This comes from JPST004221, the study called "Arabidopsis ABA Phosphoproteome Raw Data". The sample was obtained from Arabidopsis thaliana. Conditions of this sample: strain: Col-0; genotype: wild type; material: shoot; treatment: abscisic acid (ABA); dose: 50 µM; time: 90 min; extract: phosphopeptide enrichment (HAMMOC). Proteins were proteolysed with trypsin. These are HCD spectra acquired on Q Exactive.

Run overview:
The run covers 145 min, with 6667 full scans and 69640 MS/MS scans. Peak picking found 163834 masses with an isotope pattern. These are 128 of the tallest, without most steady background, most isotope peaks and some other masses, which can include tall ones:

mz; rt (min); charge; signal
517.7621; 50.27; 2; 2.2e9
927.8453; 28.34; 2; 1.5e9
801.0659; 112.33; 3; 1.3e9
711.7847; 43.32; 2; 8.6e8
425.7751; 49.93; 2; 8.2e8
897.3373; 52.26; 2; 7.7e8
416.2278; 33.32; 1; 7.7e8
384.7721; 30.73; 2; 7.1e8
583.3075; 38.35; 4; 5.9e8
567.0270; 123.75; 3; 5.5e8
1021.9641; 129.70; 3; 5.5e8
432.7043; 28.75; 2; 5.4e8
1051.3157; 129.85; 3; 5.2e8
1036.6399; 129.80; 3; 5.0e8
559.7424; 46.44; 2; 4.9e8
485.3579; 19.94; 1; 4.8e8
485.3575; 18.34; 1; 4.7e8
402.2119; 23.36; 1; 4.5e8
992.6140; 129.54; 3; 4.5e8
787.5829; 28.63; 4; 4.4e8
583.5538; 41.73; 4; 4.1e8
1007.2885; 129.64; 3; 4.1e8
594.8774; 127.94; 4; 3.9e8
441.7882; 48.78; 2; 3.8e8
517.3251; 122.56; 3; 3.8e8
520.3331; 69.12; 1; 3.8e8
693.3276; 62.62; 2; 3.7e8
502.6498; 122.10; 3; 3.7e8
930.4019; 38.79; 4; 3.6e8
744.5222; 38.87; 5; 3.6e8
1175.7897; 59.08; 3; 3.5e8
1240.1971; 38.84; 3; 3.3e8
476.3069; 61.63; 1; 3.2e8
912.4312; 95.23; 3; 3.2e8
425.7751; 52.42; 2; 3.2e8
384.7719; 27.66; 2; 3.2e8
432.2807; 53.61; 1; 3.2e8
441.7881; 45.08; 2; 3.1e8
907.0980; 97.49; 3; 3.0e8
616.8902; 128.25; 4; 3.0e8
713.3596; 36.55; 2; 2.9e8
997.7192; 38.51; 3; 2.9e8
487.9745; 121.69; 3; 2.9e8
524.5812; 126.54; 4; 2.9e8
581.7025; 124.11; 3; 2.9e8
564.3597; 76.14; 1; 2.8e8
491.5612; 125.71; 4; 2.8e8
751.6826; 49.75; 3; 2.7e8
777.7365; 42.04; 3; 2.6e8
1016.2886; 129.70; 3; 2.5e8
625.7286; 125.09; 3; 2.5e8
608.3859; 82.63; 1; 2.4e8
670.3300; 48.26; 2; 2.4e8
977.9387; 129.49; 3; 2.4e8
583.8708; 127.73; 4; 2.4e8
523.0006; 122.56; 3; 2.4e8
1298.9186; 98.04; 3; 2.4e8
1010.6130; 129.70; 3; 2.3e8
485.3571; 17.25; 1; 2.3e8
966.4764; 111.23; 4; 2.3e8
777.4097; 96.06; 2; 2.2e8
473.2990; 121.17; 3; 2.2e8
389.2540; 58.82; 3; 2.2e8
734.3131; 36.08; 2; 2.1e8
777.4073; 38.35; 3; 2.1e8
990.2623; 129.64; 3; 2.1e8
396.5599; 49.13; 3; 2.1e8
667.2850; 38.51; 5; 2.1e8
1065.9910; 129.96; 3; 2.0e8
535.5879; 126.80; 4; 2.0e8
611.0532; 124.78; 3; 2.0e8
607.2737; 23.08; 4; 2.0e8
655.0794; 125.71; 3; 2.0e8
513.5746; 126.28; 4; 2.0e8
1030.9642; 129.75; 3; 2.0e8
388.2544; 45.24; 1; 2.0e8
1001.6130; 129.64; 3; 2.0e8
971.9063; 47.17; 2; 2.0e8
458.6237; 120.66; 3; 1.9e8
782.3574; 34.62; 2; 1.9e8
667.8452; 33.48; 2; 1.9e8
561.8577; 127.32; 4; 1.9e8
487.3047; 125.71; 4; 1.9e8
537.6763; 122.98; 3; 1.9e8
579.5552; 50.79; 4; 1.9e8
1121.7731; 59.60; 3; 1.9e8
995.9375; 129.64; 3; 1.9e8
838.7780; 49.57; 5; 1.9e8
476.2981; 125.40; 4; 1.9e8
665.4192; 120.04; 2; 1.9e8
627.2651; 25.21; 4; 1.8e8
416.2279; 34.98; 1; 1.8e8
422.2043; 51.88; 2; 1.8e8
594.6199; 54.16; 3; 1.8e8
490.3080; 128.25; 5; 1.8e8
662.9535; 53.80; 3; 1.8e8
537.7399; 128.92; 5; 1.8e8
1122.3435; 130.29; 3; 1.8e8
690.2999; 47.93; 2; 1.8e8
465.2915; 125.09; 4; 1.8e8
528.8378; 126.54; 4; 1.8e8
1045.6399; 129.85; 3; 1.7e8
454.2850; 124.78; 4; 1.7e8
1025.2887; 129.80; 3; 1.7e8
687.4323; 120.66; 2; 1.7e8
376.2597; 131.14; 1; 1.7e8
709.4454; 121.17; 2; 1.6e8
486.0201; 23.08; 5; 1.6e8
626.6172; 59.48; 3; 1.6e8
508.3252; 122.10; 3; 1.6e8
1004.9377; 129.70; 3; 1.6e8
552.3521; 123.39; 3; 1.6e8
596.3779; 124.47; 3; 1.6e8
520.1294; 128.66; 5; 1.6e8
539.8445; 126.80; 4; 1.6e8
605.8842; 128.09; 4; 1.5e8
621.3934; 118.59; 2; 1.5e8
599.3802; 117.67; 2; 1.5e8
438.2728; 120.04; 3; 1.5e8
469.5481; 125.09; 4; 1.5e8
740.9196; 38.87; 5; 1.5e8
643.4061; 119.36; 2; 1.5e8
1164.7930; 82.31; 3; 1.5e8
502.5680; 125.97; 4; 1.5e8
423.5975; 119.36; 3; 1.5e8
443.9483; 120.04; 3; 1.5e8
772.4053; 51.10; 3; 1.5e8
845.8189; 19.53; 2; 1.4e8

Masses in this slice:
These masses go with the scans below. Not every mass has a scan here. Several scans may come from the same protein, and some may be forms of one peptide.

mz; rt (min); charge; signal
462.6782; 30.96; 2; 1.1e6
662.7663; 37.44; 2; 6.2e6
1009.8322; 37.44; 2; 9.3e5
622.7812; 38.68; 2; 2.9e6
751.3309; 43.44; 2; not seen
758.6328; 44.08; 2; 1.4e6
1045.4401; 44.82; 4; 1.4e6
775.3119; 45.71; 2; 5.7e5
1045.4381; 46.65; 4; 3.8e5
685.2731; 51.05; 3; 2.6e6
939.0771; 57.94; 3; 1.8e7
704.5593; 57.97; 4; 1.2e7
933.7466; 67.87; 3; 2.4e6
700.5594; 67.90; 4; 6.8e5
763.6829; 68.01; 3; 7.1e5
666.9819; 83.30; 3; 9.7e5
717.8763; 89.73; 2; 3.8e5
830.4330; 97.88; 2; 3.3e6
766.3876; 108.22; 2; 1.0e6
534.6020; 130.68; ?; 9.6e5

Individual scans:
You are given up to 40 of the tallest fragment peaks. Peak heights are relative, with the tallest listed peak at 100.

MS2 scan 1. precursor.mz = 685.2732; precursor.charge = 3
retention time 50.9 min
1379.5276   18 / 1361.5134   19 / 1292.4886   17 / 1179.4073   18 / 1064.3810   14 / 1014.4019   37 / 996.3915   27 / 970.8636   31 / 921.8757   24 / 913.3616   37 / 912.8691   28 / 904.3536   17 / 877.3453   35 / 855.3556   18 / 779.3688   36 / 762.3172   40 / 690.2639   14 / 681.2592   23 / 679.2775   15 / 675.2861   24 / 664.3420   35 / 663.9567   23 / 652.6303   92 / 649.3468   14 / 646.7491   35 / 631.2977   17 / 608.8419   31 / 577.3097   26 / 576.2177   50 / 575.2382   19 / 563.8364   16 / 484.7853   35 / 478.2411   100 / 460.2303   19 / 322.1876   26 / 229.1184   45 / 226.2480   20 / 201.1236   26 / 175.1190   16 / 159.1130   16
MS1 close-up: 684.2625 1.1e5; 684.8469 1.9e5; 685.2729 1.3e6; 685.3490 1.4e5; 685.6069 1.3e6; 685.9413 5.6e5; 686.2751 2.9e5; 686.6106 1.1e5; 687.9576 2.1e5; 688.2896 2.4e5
Best hit: IDETEHDSSYDSVSS(+79.97)FR
Match probability: 0.95
Other contenders: n/a
Peak identities:
1379.5276   18 "b(12)" / 1361.5134   19 "b(12)-H2O" / 1292.4886   17 "b(11)" / 1179.4073   18 "none" / 1064.3810   14 "none" / 1014.4019   37 "b(9)" / 996.3915   27 "b(9)-H2O" / 970.8636   31 "y(16)++" / 921.8757   24 "y(16)-H3PO4++" / 913.3616   37 "none" / 912.8691   28 "none" / 904.3536   17 "none" / 877.3453   35 "y(7)" / 855.3556   18 "none" / 779.3688   36 "y(7)-H3PO4" / 762.3172   40 "y(6)" / 690.2639   14 "b(12)++" / 681.2592   23 "b(12)-H2O++" / 679.2775   15 "none" / 675.2861   24 "y(5)" / 664.3420   35 "y(6)-H3PO4" / 663.9567   23 "none" / 652.6303   92 "none" / 649.3468   14 "none" / 646.7491   35 "b(11)++" / 631.2977   17 "none" / 608.8419   31 "none" / 577.3097   26 "y(5)-H3PO4" / 576.2177   50 "y(4)" / 575.2382   19 "none" / 563.8364   16 "none" / 484.7853   35 "none" / 478.2411   100 "y(4)-H3PO4" / 460.2303   19 "none" / 322.1876   26 "y(2)" / 229.1184   45 "b(2)" / 226.2480   20 "none" / 201.1236   26 "a(2)" / 175.1190   16 "y(1)" / 159.1130   16 "none"

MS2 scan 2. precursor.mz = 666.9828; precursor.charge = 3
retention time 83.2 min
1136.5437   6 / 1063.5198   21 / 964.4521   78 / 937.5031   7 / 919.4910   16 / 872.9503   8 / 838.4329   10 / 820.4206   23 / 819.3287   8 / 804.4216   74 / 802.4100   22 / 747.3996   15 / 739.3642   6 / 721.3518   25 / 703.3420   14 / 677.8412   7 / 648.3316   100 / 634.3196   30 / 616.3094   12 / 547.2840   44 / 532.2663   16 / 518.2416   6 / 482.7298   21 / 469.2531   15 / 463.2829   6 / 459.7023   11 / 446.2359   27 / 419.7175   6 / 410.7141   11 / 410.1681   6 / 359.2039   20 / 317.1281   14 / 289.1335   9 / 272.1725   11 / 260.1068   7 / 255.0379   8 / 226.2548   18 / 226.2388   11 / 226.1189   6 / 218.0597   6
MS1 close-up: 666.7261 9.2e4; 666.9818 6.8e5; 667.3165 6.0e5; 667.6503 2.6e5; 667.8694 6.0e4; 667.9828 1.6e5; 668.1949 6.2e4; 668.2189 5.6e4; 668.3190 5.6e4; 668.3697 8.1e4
Best hit: SS(+79.97)PPTSLSVVC(+57.02)GVTTSSPR
Match probability: 0.65
Other contenders: S(+79.97)SPPTSLSVVC(+57.02)GVTTSSPR - 0.15
Peak identities under the best match:
1136.5437   6 "none" / 1063.5198   21 "y(10)" / 964.4521   78 "y(9)" / 937.5031   7 "b(10)-H3PO4" / 919.4910   16 "none" / 872.9503   8 "y(17)++" / 838.4329   10 "b(9)-H3PO4" / 820.4206   23 "none" / 819.3287   8 "b(8)-H2O" / 804.4216   74 "y(8)" / 802.4100   22 "none" / 747.3996   15 "y(7)" / 739.3642   6 "b(8)-H3PO4" / 721.3518   25 "none" / 703.3420   14 "none" / 677.8412   7 "none" / 648.3316   100 "y(6)" / 634.3196   30 "prec-H3PO4+++" / 616.3094   12 "y(12)-H2O++" / 547.2840   44 "y(5)" / 532.2663   16 "y(10)++" / 518.2416   6 "none" / 482.7298   21 "y(9)++" / 469.2531   15 "none" / 463.2829   6 "none" / 459.7023   11 "none" / 446.2359   27 "y(4)" / 419.7175   6 "none" / 410.7141   11 "none" / 410.1681   6 "none" / 359.2039   20 "y(3)" / 317.1281   14 "internal VC(+57.02)G" / 289.1335   9 "none" / 272.1725   11 "y(2)" / 260.1068   7 "internal VC(+57.02)" / 255.0379   8 "b(2)" / 226.2548   18 "none" / 226.2388   11 "none" / 226.1189   6 "none" / 218.0597   6 "internal C(+57.02)G"

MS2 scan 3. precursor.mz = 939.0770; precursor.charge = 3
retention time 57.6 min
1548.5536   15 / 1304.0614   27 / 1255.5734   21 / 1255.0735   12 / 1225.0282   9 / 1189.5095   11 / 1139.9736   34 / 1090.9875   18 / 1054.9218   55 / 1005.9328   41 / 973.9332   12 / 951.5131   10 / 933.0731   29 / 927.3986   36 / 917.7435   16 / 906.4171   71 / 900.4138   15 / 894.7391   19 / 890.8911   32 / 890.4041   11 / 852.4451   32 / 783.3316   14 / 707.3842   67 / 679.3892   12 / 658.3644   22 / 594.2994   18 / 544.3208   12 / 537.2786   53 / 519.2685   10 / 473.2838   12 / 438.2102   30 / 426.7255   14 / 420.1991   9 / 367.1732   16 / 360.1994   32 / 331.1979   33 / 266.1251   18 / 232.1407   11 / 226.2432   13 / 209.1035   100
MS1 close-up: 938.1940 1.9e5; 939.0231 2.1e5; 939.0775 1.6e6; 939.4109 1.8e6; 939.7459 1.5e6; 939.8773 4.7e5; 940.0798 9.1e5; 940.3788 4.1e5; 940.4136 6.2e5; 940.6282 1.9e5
Best hit: AHGTAVGLPSEDDM(+15.99)GNS(+79.97)EVGHNALGAGR
Match probability: 0.95
Other contenders: AHGTAVGLPS(+79.97)EDDM(+15.99)GNSEVGHNALGAGR - 0.05
Peak identities under the best match:
1548.5536   15 "none" / 1304.0614   27 "y(26)++" / 1255.5734   21 "y(26)-H3PO4++ M+1" / 1255.0735   12 "y(26)-H3PO4++" / 1225.0282   9 "y(24)++" / 1189.5095   11 "y(23)++" / 1139.9736   34 "y(22)++" / 1090.9875   18 "y(22)-H3PO4++" / 1054.9218   55 "y(20)++" / 1005.9328   41 "y(20)-H3PO4++" / 973.9332   12 "none" / 951.5131   10 "y(10)" / 933.0731   29 "prec-H2O+++" / 927.3986   36 "none" / 917.7435   16 "prec-CH4SO+++" / 906.4171   71 "prec-H3PO4+++" / 900.4138   15 "none" / 894.7391   19 "none" / 890.8911   32 "none" / 890.4041   11 "none" / 852.4451   32 "y(9)" / 783.3316   14 "y(15)++" / 707.3842   67 "b(8)" / 679.3892   12 "a(8)" / 658.3644   22 "y(7)" / 594.2994   18 "b(7)" / 544.3208   12 "y(6)" / 537.2786   53 "b(6)" / 519.2685   10 "b(6)-H2O" / 473.2838   12 "y(5)" / 438.2102   30 "b(5)" / 426.7255   14 "y(9)++" / 420.1991   9 "b(5)-H2O" / 367.1732   16 "b(4)" / 360.1994   32 "y(4)" / 331.1979   33 "none" / 266.1251   18 "b(3)" / 232.1407   11 "y(2)" / 226.2432   13 "none" / 209.1035   100 "b(2)"

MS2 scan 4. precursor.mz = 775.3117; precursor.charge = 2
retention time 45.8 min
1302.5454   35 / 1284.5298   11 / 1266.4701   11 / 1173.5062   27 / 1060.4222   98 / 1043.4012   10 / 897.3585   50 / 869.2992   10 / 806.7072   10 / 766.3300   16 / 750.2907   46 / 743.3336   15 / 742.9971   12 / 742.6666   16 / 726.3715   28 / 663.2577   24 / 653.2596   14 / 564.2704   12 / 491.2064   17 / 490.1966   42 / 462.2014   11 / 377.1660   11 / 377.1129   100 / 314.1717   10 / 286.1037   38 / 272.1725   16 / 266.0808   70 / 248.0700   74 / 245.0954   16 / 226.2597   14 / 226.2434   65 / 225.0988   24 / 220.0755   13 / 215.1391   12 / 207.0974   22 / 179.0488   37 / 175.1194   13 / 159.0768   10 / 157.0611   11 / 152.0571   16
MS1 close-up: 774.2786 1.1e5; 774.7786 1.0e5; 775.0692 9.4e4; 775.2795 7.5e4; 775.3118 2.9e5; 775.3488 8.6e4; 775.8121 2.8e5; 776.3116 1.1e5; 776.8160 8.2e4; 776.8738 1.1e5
Best hit: SC(+57.02)EIYFSGDNKDD
Match probability: 0.99
Other contenders: n/a
Peak identities:
1302.5454   35 "y(11)" / 1284.5298   11 "b(11)-NH3" / 1266.4701   11 "none" / 1173.5062   27 "y(10)" / 1060.4222   98 "y(9)" / 1043.4012   10 "y(9)-NH3" / 897.3585   50 "y(8)" / 869.2992   10 "none" / 806.7072   10 "none" / 766.3300   16 "none" / 750.2907   46 "y(7)" / 743.3336   15 "none" / 742.9971   12 "none" / 742.6666   16 "none" / 726.3715   28 "none" / 663.2577   24 "y(6)" / 653.2596   14 "b(5)" / 564.2704   12 "none" / 491.2064   17 "y(4)" / 490.1966   42 "b(4)" / 462.2014   11 "a(4)" / 377.1660   11 "y(3)" / 377.1129   100 "b(3)" / 314.1717   10 "none" / 286.1037   38 "none" / 272.1725   16 "none" / 266.0808   70 "none" / 248.0700   74 "b(2)" / 245.0954   16 "none" / 226.2597   14 "none" / 226.2434   65 "none" / 225.0988   24 "none" / 220.0755   13 "a(2)" / 215.1391   12 "none" / 207.0974   22 "none" / 179.0488   37 "none" / 175.1194   13 "none" / 159.0768   10 "none" / 157.0611   11 "none" / 152.0571   16 "none"

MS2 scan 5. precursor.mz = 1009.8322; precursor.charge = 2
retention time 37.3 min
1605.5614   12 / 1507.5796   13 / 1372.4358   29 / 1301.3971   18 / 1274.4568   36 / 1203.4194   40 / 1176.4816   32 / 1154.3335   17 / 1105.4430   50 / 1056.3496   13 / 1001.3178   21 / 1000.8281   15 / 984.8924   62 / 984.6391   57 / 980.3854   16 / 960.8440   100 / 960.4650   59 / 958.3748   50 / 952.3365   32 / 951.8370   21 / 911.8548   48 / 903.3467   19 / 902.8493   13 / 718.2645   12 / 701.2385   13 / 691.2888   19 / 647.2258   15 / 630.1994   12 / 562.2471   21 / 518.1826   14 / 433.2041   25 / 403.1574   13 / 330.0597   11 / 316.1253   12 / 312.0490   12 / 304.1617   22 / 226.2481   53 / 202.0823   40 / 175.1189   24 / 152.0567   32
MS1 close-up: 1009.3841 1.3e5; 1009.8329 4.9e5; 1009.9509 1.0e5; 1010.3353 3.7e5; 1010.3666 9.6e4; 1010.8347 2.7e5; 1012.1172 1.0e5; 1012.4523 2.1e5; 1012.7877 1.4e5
Best hit: NSNSDEAFS(+79.97)S(+79.97)EEEEER
Match probability: 0.99
Other contenders: n/a
Peak identities:
1605.5614   12 "y(13)-H3PO4" / 1507.5796   13 "none" / 1372.4358   29 "y(10)" / 1301.3971   18 "y(9)" / 1274.4568   36 "y(10)-H3PO4" / 1203.4194   40 "y(9)-H3PO4" / 1176.4816   32 "none" / 1154.3335   17 "y(8)" / 1105.4430   50 "none" / 1056.3496   13 "y(8)-H3PO4" / 1001.3178   21 "prec-NH3++" / 1000.8281   15 "prec-H2O++" / 984.8924   62 "none" / 984.6391   57 "none" / 980.3854   16 "none" / 960.8440   100 "prec-H3PO4++" / 960.4650   59 "none" / 958.3748   50 "none" / 952.3365   32 "none" / 951.8370   21 "none" / 911.8548   48 "none" / 903.3467   19 "none" / 902.8493   13 "none" / 718.2645   12 "b(7)" / 701.2385   13 "b(7)-NH3" / 691.2888   19 "y(5)" / 647.2258   15 "b(6)" / 630.1994   12 "b(6)-NH3" / 562.2471   21 "y(4)" / 518.1826   14 "b(5)" / 433.2041   25 "y(3)" / 403.1574   13 "b(4)" / 330.0597   11 "none" / 316.1253   12 "b(3)" / 312.0490   12 "none" / 304.1617   22 "y(2)" / 226.2481   53 "none" / 202.0823   40 "b(2)" / 175.1189   24 "y(1)" / 152.0567   32 "none"

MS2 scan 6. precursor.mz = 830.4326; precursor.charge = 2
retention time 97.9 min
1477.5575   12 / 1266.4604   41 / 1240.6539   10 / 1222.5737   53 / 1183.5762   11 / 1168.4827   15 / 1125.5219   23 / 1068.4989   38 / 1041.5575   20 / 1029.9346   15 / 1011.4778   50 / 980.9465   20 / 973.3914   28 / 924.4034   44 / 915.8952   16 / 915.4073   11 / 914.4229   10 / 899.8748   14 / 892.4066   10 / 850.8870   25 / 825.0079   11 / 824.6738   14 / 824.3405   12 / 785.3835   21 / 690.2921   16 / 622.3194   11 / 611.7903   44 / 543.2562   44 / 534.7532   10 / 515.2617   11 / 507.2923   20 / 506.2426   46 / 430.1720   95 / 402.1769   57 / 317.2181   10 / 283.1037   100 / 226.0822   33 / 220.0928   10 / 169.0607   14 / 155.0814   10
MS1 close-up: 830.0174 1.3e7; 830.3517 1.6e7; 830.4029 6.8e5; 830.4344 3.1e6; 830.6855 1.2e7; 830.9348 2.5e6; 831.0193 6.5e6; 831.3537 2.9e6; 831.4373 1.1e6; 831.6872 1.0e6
Best hit: KEDNLTQLVAQLSSN
Match probability: 0.60
Other contenders: n/a
Peak identities:
1477.5575   12 "none" / 1266.4604   41 "none" / 1240.6539   10 "b(11)" / 1222.5737   53 "none" / 1183.5762   11 "none" / 1168.4827   15 "none" / 1125.5219   23 "none" / 1068.4989   38 "none" / 1041.5575   20 "b(9)" / 1029.9346   15 "none" / 1011.4778   50 "none" / 980.9465   20 "none" / 973.3914   28 "none" / 924.4034   44 "none" / 915.8952   16 "none" / 915.4073   11 "none" / 914.4229   10 "none" / 899.8748   14 "none" / 892.4066   10 "none" / 850.8870   25 "none" / 825.0079   11 "none" / 824.6738   14 "none" / 824.3405   12 "none" / 785.3835   21 "none" / 690.2921   16 "none" / 622.3194   11 "none" / 611.7903   44 "none" / 543.2562   44 "none" / 534.7532   10 "none" / 515.2617   11 "none" / 507.2923   20 "none" / 506.2426   46 "none" / 430.1720   95 "none" / 402.1769   57 "none" / 317.2181   10 "none" / 283.1037   100 "none" / 226.0822   33 "none" / 220.0928   10 "y(2)" / 169.0607   14 "none" / 155.0814   10 "none"

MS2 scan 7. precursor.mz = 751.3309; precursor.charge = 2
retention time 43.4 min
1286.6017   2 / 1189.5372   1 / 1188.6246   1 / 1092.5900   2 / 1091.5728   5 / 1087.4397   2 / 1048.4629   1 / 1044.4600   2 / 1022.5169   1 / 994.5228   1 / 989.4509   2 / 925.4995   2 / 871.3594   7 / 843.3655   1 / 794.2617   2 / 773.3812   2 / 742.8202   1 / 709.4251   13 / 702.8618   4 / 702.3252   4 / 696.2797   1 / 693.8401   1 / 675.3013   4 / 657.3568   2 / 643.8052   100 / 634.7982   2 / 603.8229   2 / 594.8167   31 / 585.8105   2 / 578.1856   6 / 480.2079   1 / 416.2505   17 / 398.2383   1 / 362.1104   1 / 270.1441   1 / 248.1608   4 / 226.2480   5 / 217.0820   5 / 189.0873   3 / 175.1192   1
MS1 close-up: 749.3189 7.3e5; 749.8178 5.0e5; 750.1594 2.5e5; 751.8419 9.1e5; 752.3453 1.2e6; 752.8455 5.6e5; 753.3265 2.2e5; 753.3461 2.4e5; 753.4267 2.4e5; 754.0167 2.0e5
Best hit: NATESQS(+79.97)LTSIDR
Match probability: 0.20
Other contenders: NATESQSLTS(+79.97)IDR - 0.15; NATES(+79.97)QSLTSIDR - 0.15; NATESQSLT(+79.97)SIDR - 0.05
Peak identities under the best match:
1286.6017   2 "none" / 1189.5372   1 "none" / 1188.6246   1 "none" / 1092.5900   2 "none" / 1091.5728   5 "none" / 1087.4397   2 "none" / 1048.4629   1 "none" / 1044.4600   2 "none" / 1022.5169   1 "none" / 994.5228   1 "none" / 989.4509   2 "none" / 925.4995   2 "none" / 871.3594   7 "none" / 843.3655   1 "none" / 794.2617   2 "none" / 773.3812   2 "none" / 742.8202   1 "prec-NH3++" / 709.4251   13 "none" / 702.8618   4 "none" / 702.3252   4 "none" / 696.2797   1 "none" / 693.8401   1 "none" / 675.3013   4 "none" / 657.3568   2 "none" / 643.8052   100 "none" / 634.7982   2 "none" / 603.8229   2 "none" / 594.8167   31 "none" / 585.8105   2 "none" / 578.1856   6 "none" / 480.2079   1 "none" / 416.2505   17 "none" / 398.2383   1 "none" / 362.1104   1 "none" / 270.1441   1 "none" / 248.1608   4 "none" / 226.2480   5 "none" / 217.0820   5 "none" / 189.0873   3 "none" / 175.1192   1 "y(1)"

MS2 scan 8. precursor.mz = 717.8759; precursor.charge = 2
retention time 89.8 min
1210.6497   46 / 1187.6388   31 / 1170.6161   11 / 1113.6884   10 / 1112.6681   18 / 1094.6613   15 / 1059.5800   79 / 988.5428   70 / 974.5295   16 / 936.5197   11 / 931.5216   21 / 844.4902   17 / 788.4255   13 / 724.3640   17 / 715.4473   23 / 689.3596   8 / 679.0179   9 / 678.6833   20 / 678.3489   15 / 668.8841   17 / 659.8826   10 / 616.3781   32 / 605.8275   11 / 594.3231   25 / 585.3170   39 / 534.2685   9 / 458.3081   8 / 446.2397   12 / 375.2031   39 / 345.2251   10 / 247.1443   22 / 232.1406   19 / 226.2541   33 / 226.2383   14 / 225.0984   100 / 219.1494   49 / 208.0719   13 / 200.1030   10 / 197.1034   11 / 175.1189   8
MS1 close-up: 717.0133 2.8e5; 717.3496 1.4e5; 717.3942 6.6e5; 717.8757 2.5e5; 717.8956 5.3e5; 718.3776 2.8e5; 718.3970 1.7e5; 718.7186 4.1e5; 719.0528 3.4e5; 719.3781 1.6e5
Best hit: SHPLYIPLSS(+79.97)LK
Match probability: 0.35
Other contenders: SHPLYIPLS(+79.97)SLK - 0.25
Peak identities under the best match:
1210.6497   46 "y(10)" / 1187.6388   31 "none" / 1170.6161   11 "none" / 1113.6884   10 "none" / 1112.6681   18 "y(10)-H3PO4" / 1094.6613   15 "none" / 1059.5800   79 "none" / 988.5428   70 "none" / 974.5295   16 "none" / 936.5197   11 "none" / 931.5216   21 "none" / 844.4902   17 "none" / 788.4255   13 "none" / 724.3640   17 "y(6)" / 715.4473   23 "none" / 689.3596   8 "none" / 679.0179   9 "none" / 678.6833   20 "none" / 678.3489   15 "none" / 668.8841   17 "prec-H3PO4++" / 659.8826   10 "none" / 616.3781   32 "none" / 605.8275   11 "y(10)++" / 594.3231   25 "none" / 585.3170   39 "none" / 534.2685   9 "none" / 458.3081   8 "none" / 446.2397   12 "none" / 375.2031   39 "none" / 345.2251   10 "none" / 247.1443   22 "none" / 232.1406   19 "none" / 226.2541   33 "none" / 226.2383   14 "none" / 225.0984   100 "b(2)" / 219.1494   49 "none" / 208.0719   13 "none" / 200.1030   10 "none" / 197.1034   11 "a(2)" / 175.1189   8 "none"
Likely interfering peptide: FVQAGSEVSALLGR (2+, m/z 717.39): y(1) at 175.1189 | y(2) at 232.1406 | b(2) at 247.1443 | y(3) at 345.2251 | b(3) at 375.2031 | b(4) at 446.2397 | y(4) at 458.3081 | y(6) at 616.3781 | y(7) at 715.4473 | y(8) at 844.4902 | y(9) at 931.5216 | y(10) at 988.5428 | y(11) at 1059.5800 | y(12) at 1187.6388

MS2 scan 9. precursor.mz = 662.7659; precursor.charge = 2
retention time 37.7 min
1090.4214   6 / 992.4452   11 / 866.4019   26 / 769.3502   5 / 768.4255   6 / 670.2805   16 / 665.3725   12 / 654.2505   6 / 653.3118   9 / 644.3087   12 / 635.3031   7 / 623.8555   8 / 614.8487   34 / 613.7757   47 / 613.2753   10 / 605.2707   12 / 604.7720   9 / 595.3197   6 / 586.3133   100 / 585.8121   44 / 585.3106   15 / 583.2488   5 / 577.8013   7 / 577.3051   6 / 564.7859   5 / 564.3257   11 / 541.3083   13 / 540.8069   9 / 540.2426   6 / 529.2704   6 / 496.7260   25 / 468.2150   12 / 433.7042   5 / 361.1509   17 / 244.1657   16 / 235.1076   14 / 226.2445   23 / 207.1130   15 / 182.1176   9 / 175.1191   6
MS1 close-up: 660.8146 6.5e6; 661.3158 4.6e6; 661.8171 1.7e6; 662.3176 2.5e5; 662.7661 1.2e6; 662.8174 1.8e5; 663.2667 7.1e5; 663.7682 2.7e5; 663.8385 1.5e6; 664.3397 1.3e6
Best hit: FSGS(+79.97)PVSTGT(+79.97)PK
Match probability: 0.80
Other contenders: FSGS(+79.97)PVST(+79.97)GTPK - 0.15
Peak identities under the best match:
1090.4214   6 "y(10)" / 992.4452   11 "y(10)-H3PO4" / 866.4019   26 "y(8)" / 769.3502   5 "y(7)" / 768.4255   6 "y(8)-H3PO4" / 670.2805   16 "y(6)" / 665.3725   12 "none" / 654.2505   6 "prec-NH3++" / 653.3118   9 "none" / 644.3087   12 "b(7)-H3PO4" / 635.3031   7 "none" / 623.8555   8 "none" / 614.8487   34 "none" / 613.7757   47 "prec-H3PO4++" / 613.2753   10 "none" / 605.2707   12 "none" / 604.7720   9 "none" / 595.3197   6 "none" / 586.3133   100 "none" / 585.8121   44 "none" / 585.3106   15 "none" / 583.2488   5 "y(5)" / 577.8013   7 "none" / 577.3051   6 "none" / 564.7859   5 "none" / 564.3257   11 "none" / 541.3083   13 "none" / 540.8069   9 "none" / 540.2426   6 "y(11)-H3PO4++" / 529.2704   6 "none" / 496.7260   25 "y(10)-H3PO4++" / 468.2150   12 "y(9)-H3PO4++" / 433.7042   5 "y(8)++" / 361.1509   17 "b(4)-H3PO4" / 244.1657   16 "y(2)" / 235.1076   14 "b(2)" / 226.2445   23 "none" / 207.1130   15 "a(2)" / 182.1176   9 "none" / 175.1191   6 "none"

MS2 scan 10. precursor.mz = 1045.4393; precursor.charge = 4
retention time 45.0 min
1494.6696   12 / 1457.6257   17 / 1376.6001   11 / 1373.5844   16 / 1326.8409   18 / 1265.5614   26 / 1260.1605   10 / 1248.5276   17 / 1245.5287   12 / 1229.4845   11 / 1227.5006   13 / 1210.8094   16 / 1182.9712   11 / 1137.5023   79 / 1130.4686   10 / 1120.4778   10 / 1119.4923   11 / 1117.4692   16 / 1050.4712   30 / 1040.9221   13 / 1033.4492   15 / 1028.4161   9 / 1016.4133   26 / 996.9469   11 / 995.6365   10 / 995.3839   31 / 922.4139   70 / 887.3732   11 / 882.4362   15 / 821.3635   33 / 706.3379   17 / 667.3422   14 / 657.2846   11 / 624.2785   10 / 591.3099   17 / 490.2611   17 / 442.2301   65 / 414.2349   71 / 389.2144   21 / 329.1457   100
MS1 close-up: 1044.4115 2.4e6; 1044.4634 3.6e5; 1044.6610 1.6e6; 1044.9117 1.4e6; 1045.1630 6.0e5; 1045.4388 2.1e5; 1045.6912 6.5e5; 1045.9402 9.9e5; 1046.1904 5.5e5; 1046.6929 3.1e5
Best hit: VDNIPQSQTDTEETQQS(+79.97)QTDTEETQQSQTDDTTGNAK
Match probability: 0.40
Other contenders: VDNIPQSQTDTEETQQSQT(+79.97)DTEETQQSQTDDTTGNAK - 0.20; VDNIPQSQTDTEETQQSQTDT(+79.97)EETQQSQTDDTTGNAK - 0.20
Peak identities under the best match:
1494.6696   12 "y(14)" / 1457.6257   17 "none" / 1376.6001   11 "y(13)-NH3" / 1373.5844   16 "none" / 1326.8409   18 "none" / 1265.5614   26 "y(12)" / 1260.1605   10 "none" / 1248.5276   17 "y(12)-NH3" / 1245.5287   12 "none" / 1229.4845   11 "none" / 1227.5006   13 "none" / 1210.8094   16 "none" / 1182.9712   11 "y(21)++" / 1137.5023   79 "y(11)" / 1130.4686   10 "none" / 1120.4778   10 "y(11)-NH3" / 1119.4923   11 "y(11)-H2O" / 1117.4692   16 "none" / 1050.4712   30 "y(10)" / 1040.9221   13 "none" / 1033.4492   15 "y(10)-NH3" / 1028.4161   9 "none" / 1016.4133   26 "none" / 996.9469   11 "none" / 995.6365   10 "none" / 995.3839   31 "none" / 922.4139   70 "y(9)" / 887.3732   11 "none" / 882.4362   15 "b(8)" / 821.3635   33 "y(8)" / 706.3379   17 "y(7)" / 667.3422   14 "b(6)" / 657.2846   11 "internal PQSQTD" / 624.2785   10 "y(12)-H2O++" / 591.3099   17 "y(6)" / 490.2611   17 "y(5)" / 442.2301   65 "b(4)" / 414.2349   71 "a(4)" / 389.2144   21 "y(4)" / 329.1457   100 "b(3)"

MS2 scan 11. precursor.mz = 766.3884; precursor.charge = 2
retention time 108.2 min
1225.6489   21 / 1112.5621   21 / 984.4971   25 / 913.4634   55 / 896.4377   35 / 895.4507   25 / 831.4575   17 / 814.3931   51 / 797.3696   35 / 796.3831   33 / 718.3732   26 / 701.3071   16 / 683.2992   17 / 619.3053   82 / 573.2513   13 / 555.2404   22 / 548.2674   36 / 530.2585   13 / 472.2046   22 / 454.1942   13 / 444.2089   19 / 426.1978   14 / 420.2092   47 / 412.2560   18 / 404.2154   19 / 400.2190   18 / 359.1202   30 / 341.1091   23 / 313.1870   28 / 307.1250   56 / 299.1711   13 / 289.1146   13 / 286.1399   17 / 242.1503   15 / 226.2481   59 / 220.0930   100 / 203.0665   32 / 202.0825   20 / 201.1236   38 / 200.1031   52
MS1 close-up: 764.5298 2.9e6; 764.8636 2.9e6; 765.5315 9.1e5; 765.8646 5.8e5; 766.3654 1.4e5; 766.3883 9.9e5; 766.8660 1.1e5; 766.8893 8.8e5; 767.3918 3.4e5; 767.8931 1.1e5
Best hit: EDNLTQLVAQLSSN
Match probability: 0.99
Other contenders: n/a
Peak identities:
1225.6489   21 "b(11)" / 1112.5621   21 "b(10)" / 984.4971   25 "b(9)" / 913.4634   55 "b(8)" / 896.4377   35 "b(8)-NH3" / 895.4507   25 "b(8)-H2O" / 831.4575   17 "y(8)" / 814.3931   51 "b(7)" / 797.3696   35 "b(7)-NH3" / 796.3831   33 "b(7)-H2O" / 718.3732   26 "y(7)" / 701.3071   16 "b(6)" / 683.2992   17 "b(6)-H2O" / 619.3053   82 "y(6)" / 573.2513   13 "b(5)" / 555.2404   22 "b(5)-H2O" / 548.2674   36 "y(5)" / 530.2585   13 "y(5)-H2O" / 472.2046   22 "b(4)" / 454.1942   13 "b(4)-H2O" / 444.2089   19 "a(4)" / 426.1978   14 "none" / 420.2092   47 "y(4)" / 412.2560   18 "internal QLVA" / 404.2154   19 "none" / 400.2190   18 "internal AQLS" / 359.1202   30 "b(3)" / 341.1091   23 "b(3)-H2O" / 313.1870   28 "internal AQL" / 307.1250   56 "y(3)" / 299.1711   13 "internal VAQ" / 289.1146   13 "y(3)-H2O" / 286.1399   17 "none" / 242.1503   15 "internal QL" / 226.2481   59 "none" / 220.0930   100 "y(2)" / 203.0665   32 "y(2)-NH3" / 202.0825   20 "y(2)-H2O" / 201.1236   38 "internal LS" / 200.1031   52 "internal AQ"

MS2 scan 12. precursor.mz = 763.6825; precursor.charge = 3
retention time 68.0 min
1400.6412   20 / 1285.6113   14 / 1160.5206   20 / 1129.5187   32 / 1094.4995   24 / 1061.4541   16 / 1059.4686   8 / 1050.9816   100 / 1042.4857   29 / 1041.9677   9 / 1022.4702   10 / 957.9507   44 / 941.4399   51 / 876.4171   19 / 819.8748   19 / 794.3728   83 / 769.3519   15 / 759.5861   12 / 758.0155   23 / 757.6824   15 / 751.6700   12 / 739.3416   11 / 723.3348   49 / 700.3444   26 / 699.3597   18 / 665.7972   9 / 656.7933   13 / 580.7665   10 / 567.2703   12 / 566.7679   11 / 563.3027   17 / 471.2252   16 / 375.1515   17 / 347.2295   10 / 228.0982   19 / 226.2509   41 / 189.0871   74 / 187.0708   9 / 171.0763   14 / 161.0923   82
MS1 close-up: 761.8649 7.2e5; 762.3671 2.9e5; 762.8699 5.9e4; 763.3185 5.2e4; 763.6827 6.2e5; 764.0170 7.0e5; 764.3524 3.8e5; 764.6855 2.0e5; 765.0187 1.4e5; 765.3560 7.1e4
Best hit: TSGEYLTHN(+0.98)GVSTFAC(+57.02)SETVK
Match probability: 0.99
Other contenders: n/a
Peak identities:
1400.6412   20 "y(13)" / 1285.6113   14 "y(12)" / 1160.5206   20 "b(11)" / 1129.5187   32 "y(10)" / 1094.4995   24 "y(20)++" / 1061.4541   16 "b(10)" / 1059.4686   8 "none" / 1050.9816   100 "y(19)++" / 1042.4857   29 "y(9)" / 1041.9677   9 "y(19)-H2O++" / 1022.4702   10 "y(18)++" / 957.9507   44 "y(17)++" / 941.4399   51 "y(8)" / 876.4171   19 "y(16)++" / 819.8748   19 "y(15)++" / 794.3728   83 "y(7)" / 769.3519   15 "y(14)++" / 759.5861   12 "none" / 758.0155   23 "prec-H2O+++ M+1" / 757.6824   15 "prec-H2O+++" / 751.6700   12 "none" / 739.3416   11 "none" / 723.3348   49 "y(6)" / 700.3444   26 "none" / 699.3597   18 "none" / 665.7972   9 "b(13)-H2O++" / 656.7933   13 "none" / 580.7665   10 "b(11)++" / 567.2703   12 "none" / 566.7679   11 "none" / 563.3027   17 "y(5)" / 471.2252   16 "y(8)++" / 375.1515   17 "b(4)" / 347.2295   10 "y(3)" / 228.0982   19 "b(3)-H2O" / 226.2509   41 "none" / 189.0871   74 "b(2)" / 187.0708   9 "internal GE" / 171.0763   14 "b(2)-H2O" / 161.0923   82 "a(2)"

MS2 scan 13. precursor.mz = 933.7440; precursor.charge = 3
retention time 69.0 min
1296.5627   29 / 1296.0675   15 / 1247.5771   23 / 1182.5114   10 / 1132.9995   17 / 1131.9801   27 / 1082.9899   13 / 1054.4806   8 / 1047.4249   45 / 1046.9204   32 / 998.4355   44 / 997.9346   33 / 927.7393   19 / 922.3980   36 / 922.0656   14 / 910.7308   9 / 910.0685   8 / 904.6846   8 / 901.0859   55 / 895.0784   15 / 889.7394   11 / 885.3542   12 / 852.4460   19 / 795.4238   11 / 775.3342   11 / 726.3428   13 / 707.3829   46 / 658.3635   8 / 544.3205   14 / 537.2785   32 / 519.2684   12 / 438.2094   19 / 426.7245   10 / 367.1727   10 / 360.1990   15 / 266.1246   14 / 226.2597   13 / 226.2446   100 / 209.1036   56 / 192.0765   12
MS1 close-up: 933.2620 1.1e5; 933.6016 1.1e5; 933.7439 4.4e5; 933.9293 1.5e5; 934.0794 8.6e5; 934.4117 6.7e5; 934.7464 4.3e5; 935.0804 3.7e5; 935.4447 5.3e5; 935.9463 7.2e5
Compared with scan 3, the neutral mass is about 16.00 Da lighter. The peaks in common include that scan's b(5), b(6), b(8), y(4), y(6), y(7), y(9) and y(9)++. Moved by the same mass, divided by the ion's charge: that scan's y(15)++ to 775.3342, y(20)++ to 1046.9204, y(22)++ to 1131.9801, y(26)++ to 1296.0675.
Best hit: AHGTAVGLPSEDDMGNS(+79.97)EVGHNALGAGR
Match probability: 0.98
Other contenders: n/a
Peak identities:
1296.5627   29 "y(26)++ M+1" / 1296.0675   15 "y(26)++" / 1247.5771   23 "none" / 1182.5114   10 "none" / 1132.9995   17 "none" / 1131.9801   27 "y(22)++" / 1082.9899   13 "y(22)-H3PO4++" / 1054.4806   8 "y(21)-H3PO4++" / 1047.4249   45 "y(20)++ M+1" / 1046.9204   32 "y(20)++" / 998.4355   44 "y(20)-H3PO4++ M+1" / 997.9346   33 "y(20)-H3PO4++" / 927.7393   19 "prec-H2O+++" / 922.3980   36 "none" / 922.0656   14 "none" / 910.7308   9 "none" / 910.0685   8 "y(27)+++" / 904.6846   8 "none" / 901.0859   55 "prec-H3PO4+++" / 895.0784   15 "none" / 889.7394   11 "none" / 885.3542   12 "none" / 852.4460   19 "y(9)" / 795.4238   11 "y(8)" / 775.3342   11 "y(15)++" / 726.3428   13 "y(15)-H3PO4++" / 707.3829   46 "b(8)" / 658.3635   8 "y(7)" / 544.3205   14 "y(6)" / 537.2785   32 "b(6)" / 519.2684   12 "b(6)-H2O" / 438.2094   19 "b(5)" / 426.7245   10 "y(9)++" / 367.1727   10 "b(4)" / 360.1990   15 "y(4)" / 266.1246   14 "b(3)" / 226.2597   13 "none" / 226.2446   100 "none" / 209.1036   56 "b(2)" / 192.0765   12 "none"

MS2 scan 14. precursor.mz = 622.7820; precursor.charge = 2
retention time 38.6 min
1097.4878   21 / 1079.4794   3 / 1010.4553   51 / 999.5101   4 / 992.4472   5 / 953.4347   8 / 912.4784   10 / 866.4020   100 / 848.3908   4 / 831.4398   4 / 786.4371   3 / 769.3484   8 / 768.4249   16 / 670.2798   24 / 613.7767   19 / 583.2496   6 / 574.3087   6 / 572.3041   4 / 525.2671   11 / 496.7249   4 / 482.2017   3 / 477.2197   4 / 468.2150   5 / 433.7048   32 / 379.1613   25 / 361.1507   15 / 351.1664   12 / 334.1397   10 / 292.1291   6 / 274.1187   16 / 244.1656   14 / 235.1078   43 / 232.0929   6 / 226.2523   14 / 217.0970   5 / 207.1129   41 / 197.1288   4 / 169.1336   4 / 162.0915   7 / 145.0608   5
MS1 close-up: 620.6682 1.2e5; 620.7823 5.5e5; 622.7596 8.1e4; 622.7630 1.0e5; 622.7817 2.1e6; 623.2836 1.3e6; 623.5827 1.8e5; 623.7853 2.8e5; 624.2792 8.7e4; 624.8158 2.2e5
Best hit: FSGSPVSTGT(+79.97)PK
Match probability: 0.95
Other contenders: n/a
Peak identities:
1097.4878   21 "y(11)" / 1079.4794   3 "y(11)-H2O" / 1010.4553   51 "y(10)" / 999.5101   4 "y(11)-H3PO4" / 992.4472   5 "y(10)-H2O" / 953.4347   8 "y(9)" / 912.4784   10 "y(10)-H3PO4" / 866.4020   100 "y(8)" / 848.3908   4 "y(8)-H2O" / 831.4398   4 "none" / 786.4371   3 "none" / 769.3484   8 "y(7)" / 768.4249   16 "y(8)-H3PO4" / 670.2798   24 "y(6)" / 613.7767   19 "prec-H2O++" / 583.2496   6 "y(5)" / 574.3087   6 "none" / 572.3041   4 "y(6)-H3PO4" / 525.2671   11 "none" / 496.7249   4 "y(10)-H2O++" / 482.2017   3 "y(4)" / 477.2197   4 "y(9)++" / 468.2150   5 "y(9)-H2O++" / 433.7048   32 "y(8)++" / 379.1613   25 "b(4)" / 361.1507   15 "b(4)-H2O" / 351.1664   12 "a(4)" / 334.1397   10 "none" / 292.1291   6 "b(3)" / 274.1187   16 "b(3)-H2O" / 244.1656   14 "y(2)" / 235.1078   43 "b(2)" / 232.0929   6 "internal SGS" / 226.2523   14 "none" / 217.0970   5 "b(2)-H2O" / 207.1129   41 "a(2)" / 197.1288   4 "internal PV" / 169.1336   4 "internal PV-CO" / 162.0915   7 "none" / 145.0608   5 "internal SG"

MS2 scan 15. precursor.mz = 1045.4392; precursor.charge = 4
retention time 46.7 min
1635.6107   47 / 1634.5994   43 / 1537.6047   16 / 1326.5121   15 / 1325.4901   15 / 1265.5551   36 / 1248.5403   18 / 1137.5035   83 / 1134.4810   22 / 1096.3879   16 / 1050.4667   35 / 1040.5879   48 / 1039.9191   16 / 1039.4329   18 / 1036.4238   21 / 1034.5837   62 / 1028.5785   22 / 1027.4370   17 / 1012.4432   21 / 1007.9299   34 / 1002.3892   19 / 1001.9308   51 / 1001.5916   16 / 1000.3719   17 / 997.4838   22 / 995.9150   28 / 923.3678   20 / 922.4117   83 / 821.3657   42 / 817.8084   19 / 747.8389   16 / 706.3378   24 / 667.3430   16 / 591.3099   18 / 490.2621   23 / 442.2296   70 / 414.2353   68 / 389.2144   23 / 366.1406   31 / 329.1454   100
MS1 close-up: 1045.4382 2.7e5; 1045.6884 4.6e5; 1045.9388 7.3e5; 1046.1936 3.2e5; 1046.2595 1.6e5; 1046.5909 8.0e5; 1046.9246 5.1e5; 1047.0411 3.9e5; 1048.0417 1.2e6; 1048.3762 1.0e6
Best hit: VDNIPQSQTDTEETQQS(+79.97)QTDTEETQQSQTDDTTGNAK
Match probability: 0.20
Other contenders: VDNIPQS(+79.97)QTDTEETQQSQTDTEETQQSQTDDTTGNAK - 0.15; VDNIPQSQTDT(+79.97)EETQQSQTDTEETQQSQTDDTTGNAK - 0.15; VDNIPQSQT(+79.97)DTEETQQSQTDTEETQQSQTDDTTGNAK - 0.15
Peak identities under the best match:
1635.6107   47 "none" / 1634.5994   43 "none" / 1537.6047   16 "none" / 1326.5121   15 "none" / 1325.4901   15 "none" / 1265.5551   36 "y(12)" / 1248.5403   18 "y(12)-NH3" / 1137.5035   83 "y(11)" / 1134.4810   22 "none" / 1096.3879   16 "none" / 1050.4667   35 "y(10)" / 1040.5879   48 "none" / 1039.9191   16 "none" / 1039.4329   18 "none" / 1036.4238   21 "none" / 1034.5837   62 "none" / 1028.5785   22 "none" / 1027.4370   17 "none" / 1012.4432   21 "none" / 1007.9299   34 "none" / 1002.3892   19 "none" / 1001.9308   51 "none" / 1001.5916   16 "none" / 1000.3719   17 "none" / 997.4838   22 "none" / 995.9150   28 "none" / 923.3678   20 "none" / 922.4117   83 "y(9)" / 821.3657   42 "y(8)" / 817.8084   19 "none" / 747.8389   16 "y(14)++" / 706.3378   24 "y(7)" / 667.3430   16 "b(6)" / 591.3099   18 "y(6)" / 490.2621   23 "y(5)" / 442.2296   70 "b(4)" / 414.2353   68 "a(4)" / 389.2144   23 "y(4)" / 366.1406   31 "none" / 329.1454   100 "b(3)"

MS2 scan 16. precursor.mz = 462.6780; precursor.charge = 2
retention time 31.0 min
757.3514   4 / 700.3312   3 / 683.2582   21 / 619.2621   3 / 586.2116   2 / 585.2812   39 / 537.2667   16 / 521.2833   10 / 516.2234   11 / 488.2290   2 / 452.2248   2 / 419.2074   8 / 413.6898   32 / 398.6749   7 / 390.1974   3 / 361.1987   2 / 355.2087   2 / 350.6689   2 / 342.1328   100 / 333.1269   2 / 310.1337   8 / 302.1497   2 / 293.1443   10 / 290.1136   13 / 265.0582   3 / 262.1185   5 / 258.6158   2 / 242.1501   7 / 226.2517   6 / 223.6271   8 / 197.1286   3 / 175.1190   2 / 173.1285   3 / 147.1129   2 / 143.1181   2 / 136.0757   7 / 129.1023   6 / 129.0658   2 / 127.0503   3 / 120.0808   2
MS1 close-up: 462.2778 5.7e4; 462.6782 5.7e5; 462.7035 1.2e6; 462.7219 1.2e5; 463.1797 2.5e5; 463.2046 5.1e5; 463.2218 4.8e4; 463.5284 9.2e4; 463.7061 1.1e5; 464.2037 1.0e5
Best hit: S(+79.97)GYFNEK
Match probability: 0.99
Other contenders: n/a
Peak identities:
757.3514   4 "y(6)" / 700.3312   3 "y(5)" / 683.2582   21 "none" / 619.2621   3 "none" / 586.2116   2 "none" / 585.2812   39 "none" / 537.2667   16 "y(4)" / 521.2833   10 "none" / 516.2234   11 "none" / 488.2290   2 "none" / 452.2248   2 "none" / 419.2074   8 "none" / 413.6898   32 "prec-H3PO4++" / 398.6749   7 "none" / 390.1974   3 "y(3)" / 361.1987   2 "none" / 355.2087   2 "none" / 350.6689   2 "y(5)++" / 342.1328   100 "none" / 333.1269   2 "none" / 310.1337   8 "none" / 302.1497   2 "none" / 293.1443   10 "none" / 290.1136   13 "b(3)-H3PO4" / 265.0582   3 "none" / 262.1185   5 "none" / 258.6158   2 "none" / 242.1501   7 "none" / 226.2517   6 "none" / 223.6271   8 "none" / 197.1286   3 "none" / 175.1190   2 "none" / 173.1285   3 "none" / 147.1129   2 "y(1)" / 143.1181   2 "none" / 136.0757   7 "Imm-Y" / 129.1023   6 "y(1)-H2O" / 129.0658   2 "none" / 127.0503   3 "b(2)-H3PO4" / 120.0808   2 "Imm-F"

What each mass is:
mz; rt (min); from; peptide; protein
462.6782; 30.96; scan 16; S(+79.97)GYFNEK; PGM1 (or a close relative)
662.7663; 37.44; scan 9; FSGS(+79.97)PVSTGT(+79.97)PK (site uncertain); WEB1
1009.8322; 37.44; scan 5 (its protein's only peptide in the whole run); NSNSDEAFS(+79.97)S(+79.97)EEEEER; CHR11 (rests on one peptide)
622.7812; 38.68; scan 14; FSGSPVSTGT(+79.97)PK; WEB1
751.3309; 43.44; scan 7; NATESQS(+79.97)LTSIDR (only a guess); APM1, if the peptide is right
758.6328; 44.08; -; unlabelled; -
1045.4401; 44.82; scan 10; VDNIPQSQTDTEETQQS(+79.97)QTDTEETQQSQTDDTTGNAK (only a guess); WEB1, if the peptide is right
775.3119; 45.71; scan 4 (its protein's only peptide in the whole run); SC(+57.02)EIYFSGDNKDD; DUF7733 domain-containing protein (A0A178U9Q7) (rests on one peptide)
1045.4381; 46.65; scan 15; VDNIPQSQTDTEETQQS(+79.97)QTDTEETQQSQTDDTTGNAK (only a guess); WEB1, if the peptide is right
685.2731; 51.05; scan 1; IDETEHDSSYDSVSS(+79.97)FR; LECRKS2
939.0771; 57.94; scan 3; AHGTAVGLPSEDDM(+15.99)GNS(+79.97)EVGHNALGAGR (site uncertain); PGM1 (or a close relative)
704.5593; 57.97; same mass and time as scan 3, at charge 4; AHGTAVGLPSEDDM(+15.99)GNS(+79.97)EVGHNALGAGR (site uncertain); PGM1 (or a close relative)
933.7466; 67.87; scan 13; AHGTAVGLPSEDDMGNS(+79.97)EVGHNALGAGR; PGM1 (or a close relative)
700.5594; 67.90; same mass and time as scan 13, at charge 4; AHGTAVGLPSEDDMGNS(+79.97)EVGHNALGAGR; PGM1 (or a close relative)
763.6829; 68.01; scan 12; TSGEYLTHN(+0.98)GVSTFAC(+57.02)SETVK; PGM1
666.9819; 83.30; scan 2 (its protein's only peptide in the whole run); SS(+79.97)PPTSLSVVC(+57.02)GVTTSSPR (uncertain); hypothetical protein (A0A178UJI8), if the peptide is right (rests on one peptide)
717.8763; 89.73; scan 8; SHPLYIPLSS(+79.97)LK (only a guess); LECRKS2, if the peptide is right
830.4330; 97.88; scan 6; KEDNLTQLVAQLSSN (uncertain); APM1, if the peptide is right
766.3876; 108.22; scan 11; EDNLTQLVAQLSSN; APM1
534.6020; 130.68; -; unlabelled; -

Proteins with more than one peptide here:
- Scans 3, 12, 13 and 16: 3 peptides of 2,3-bisphosphoglycerate-independent phosphoglycerate mutase 1 (PGM1, O04499). These scans cover residues 64-91, 340-360 and 373-379 of its 557 residues. 2 of the peptides could also come from a close relative.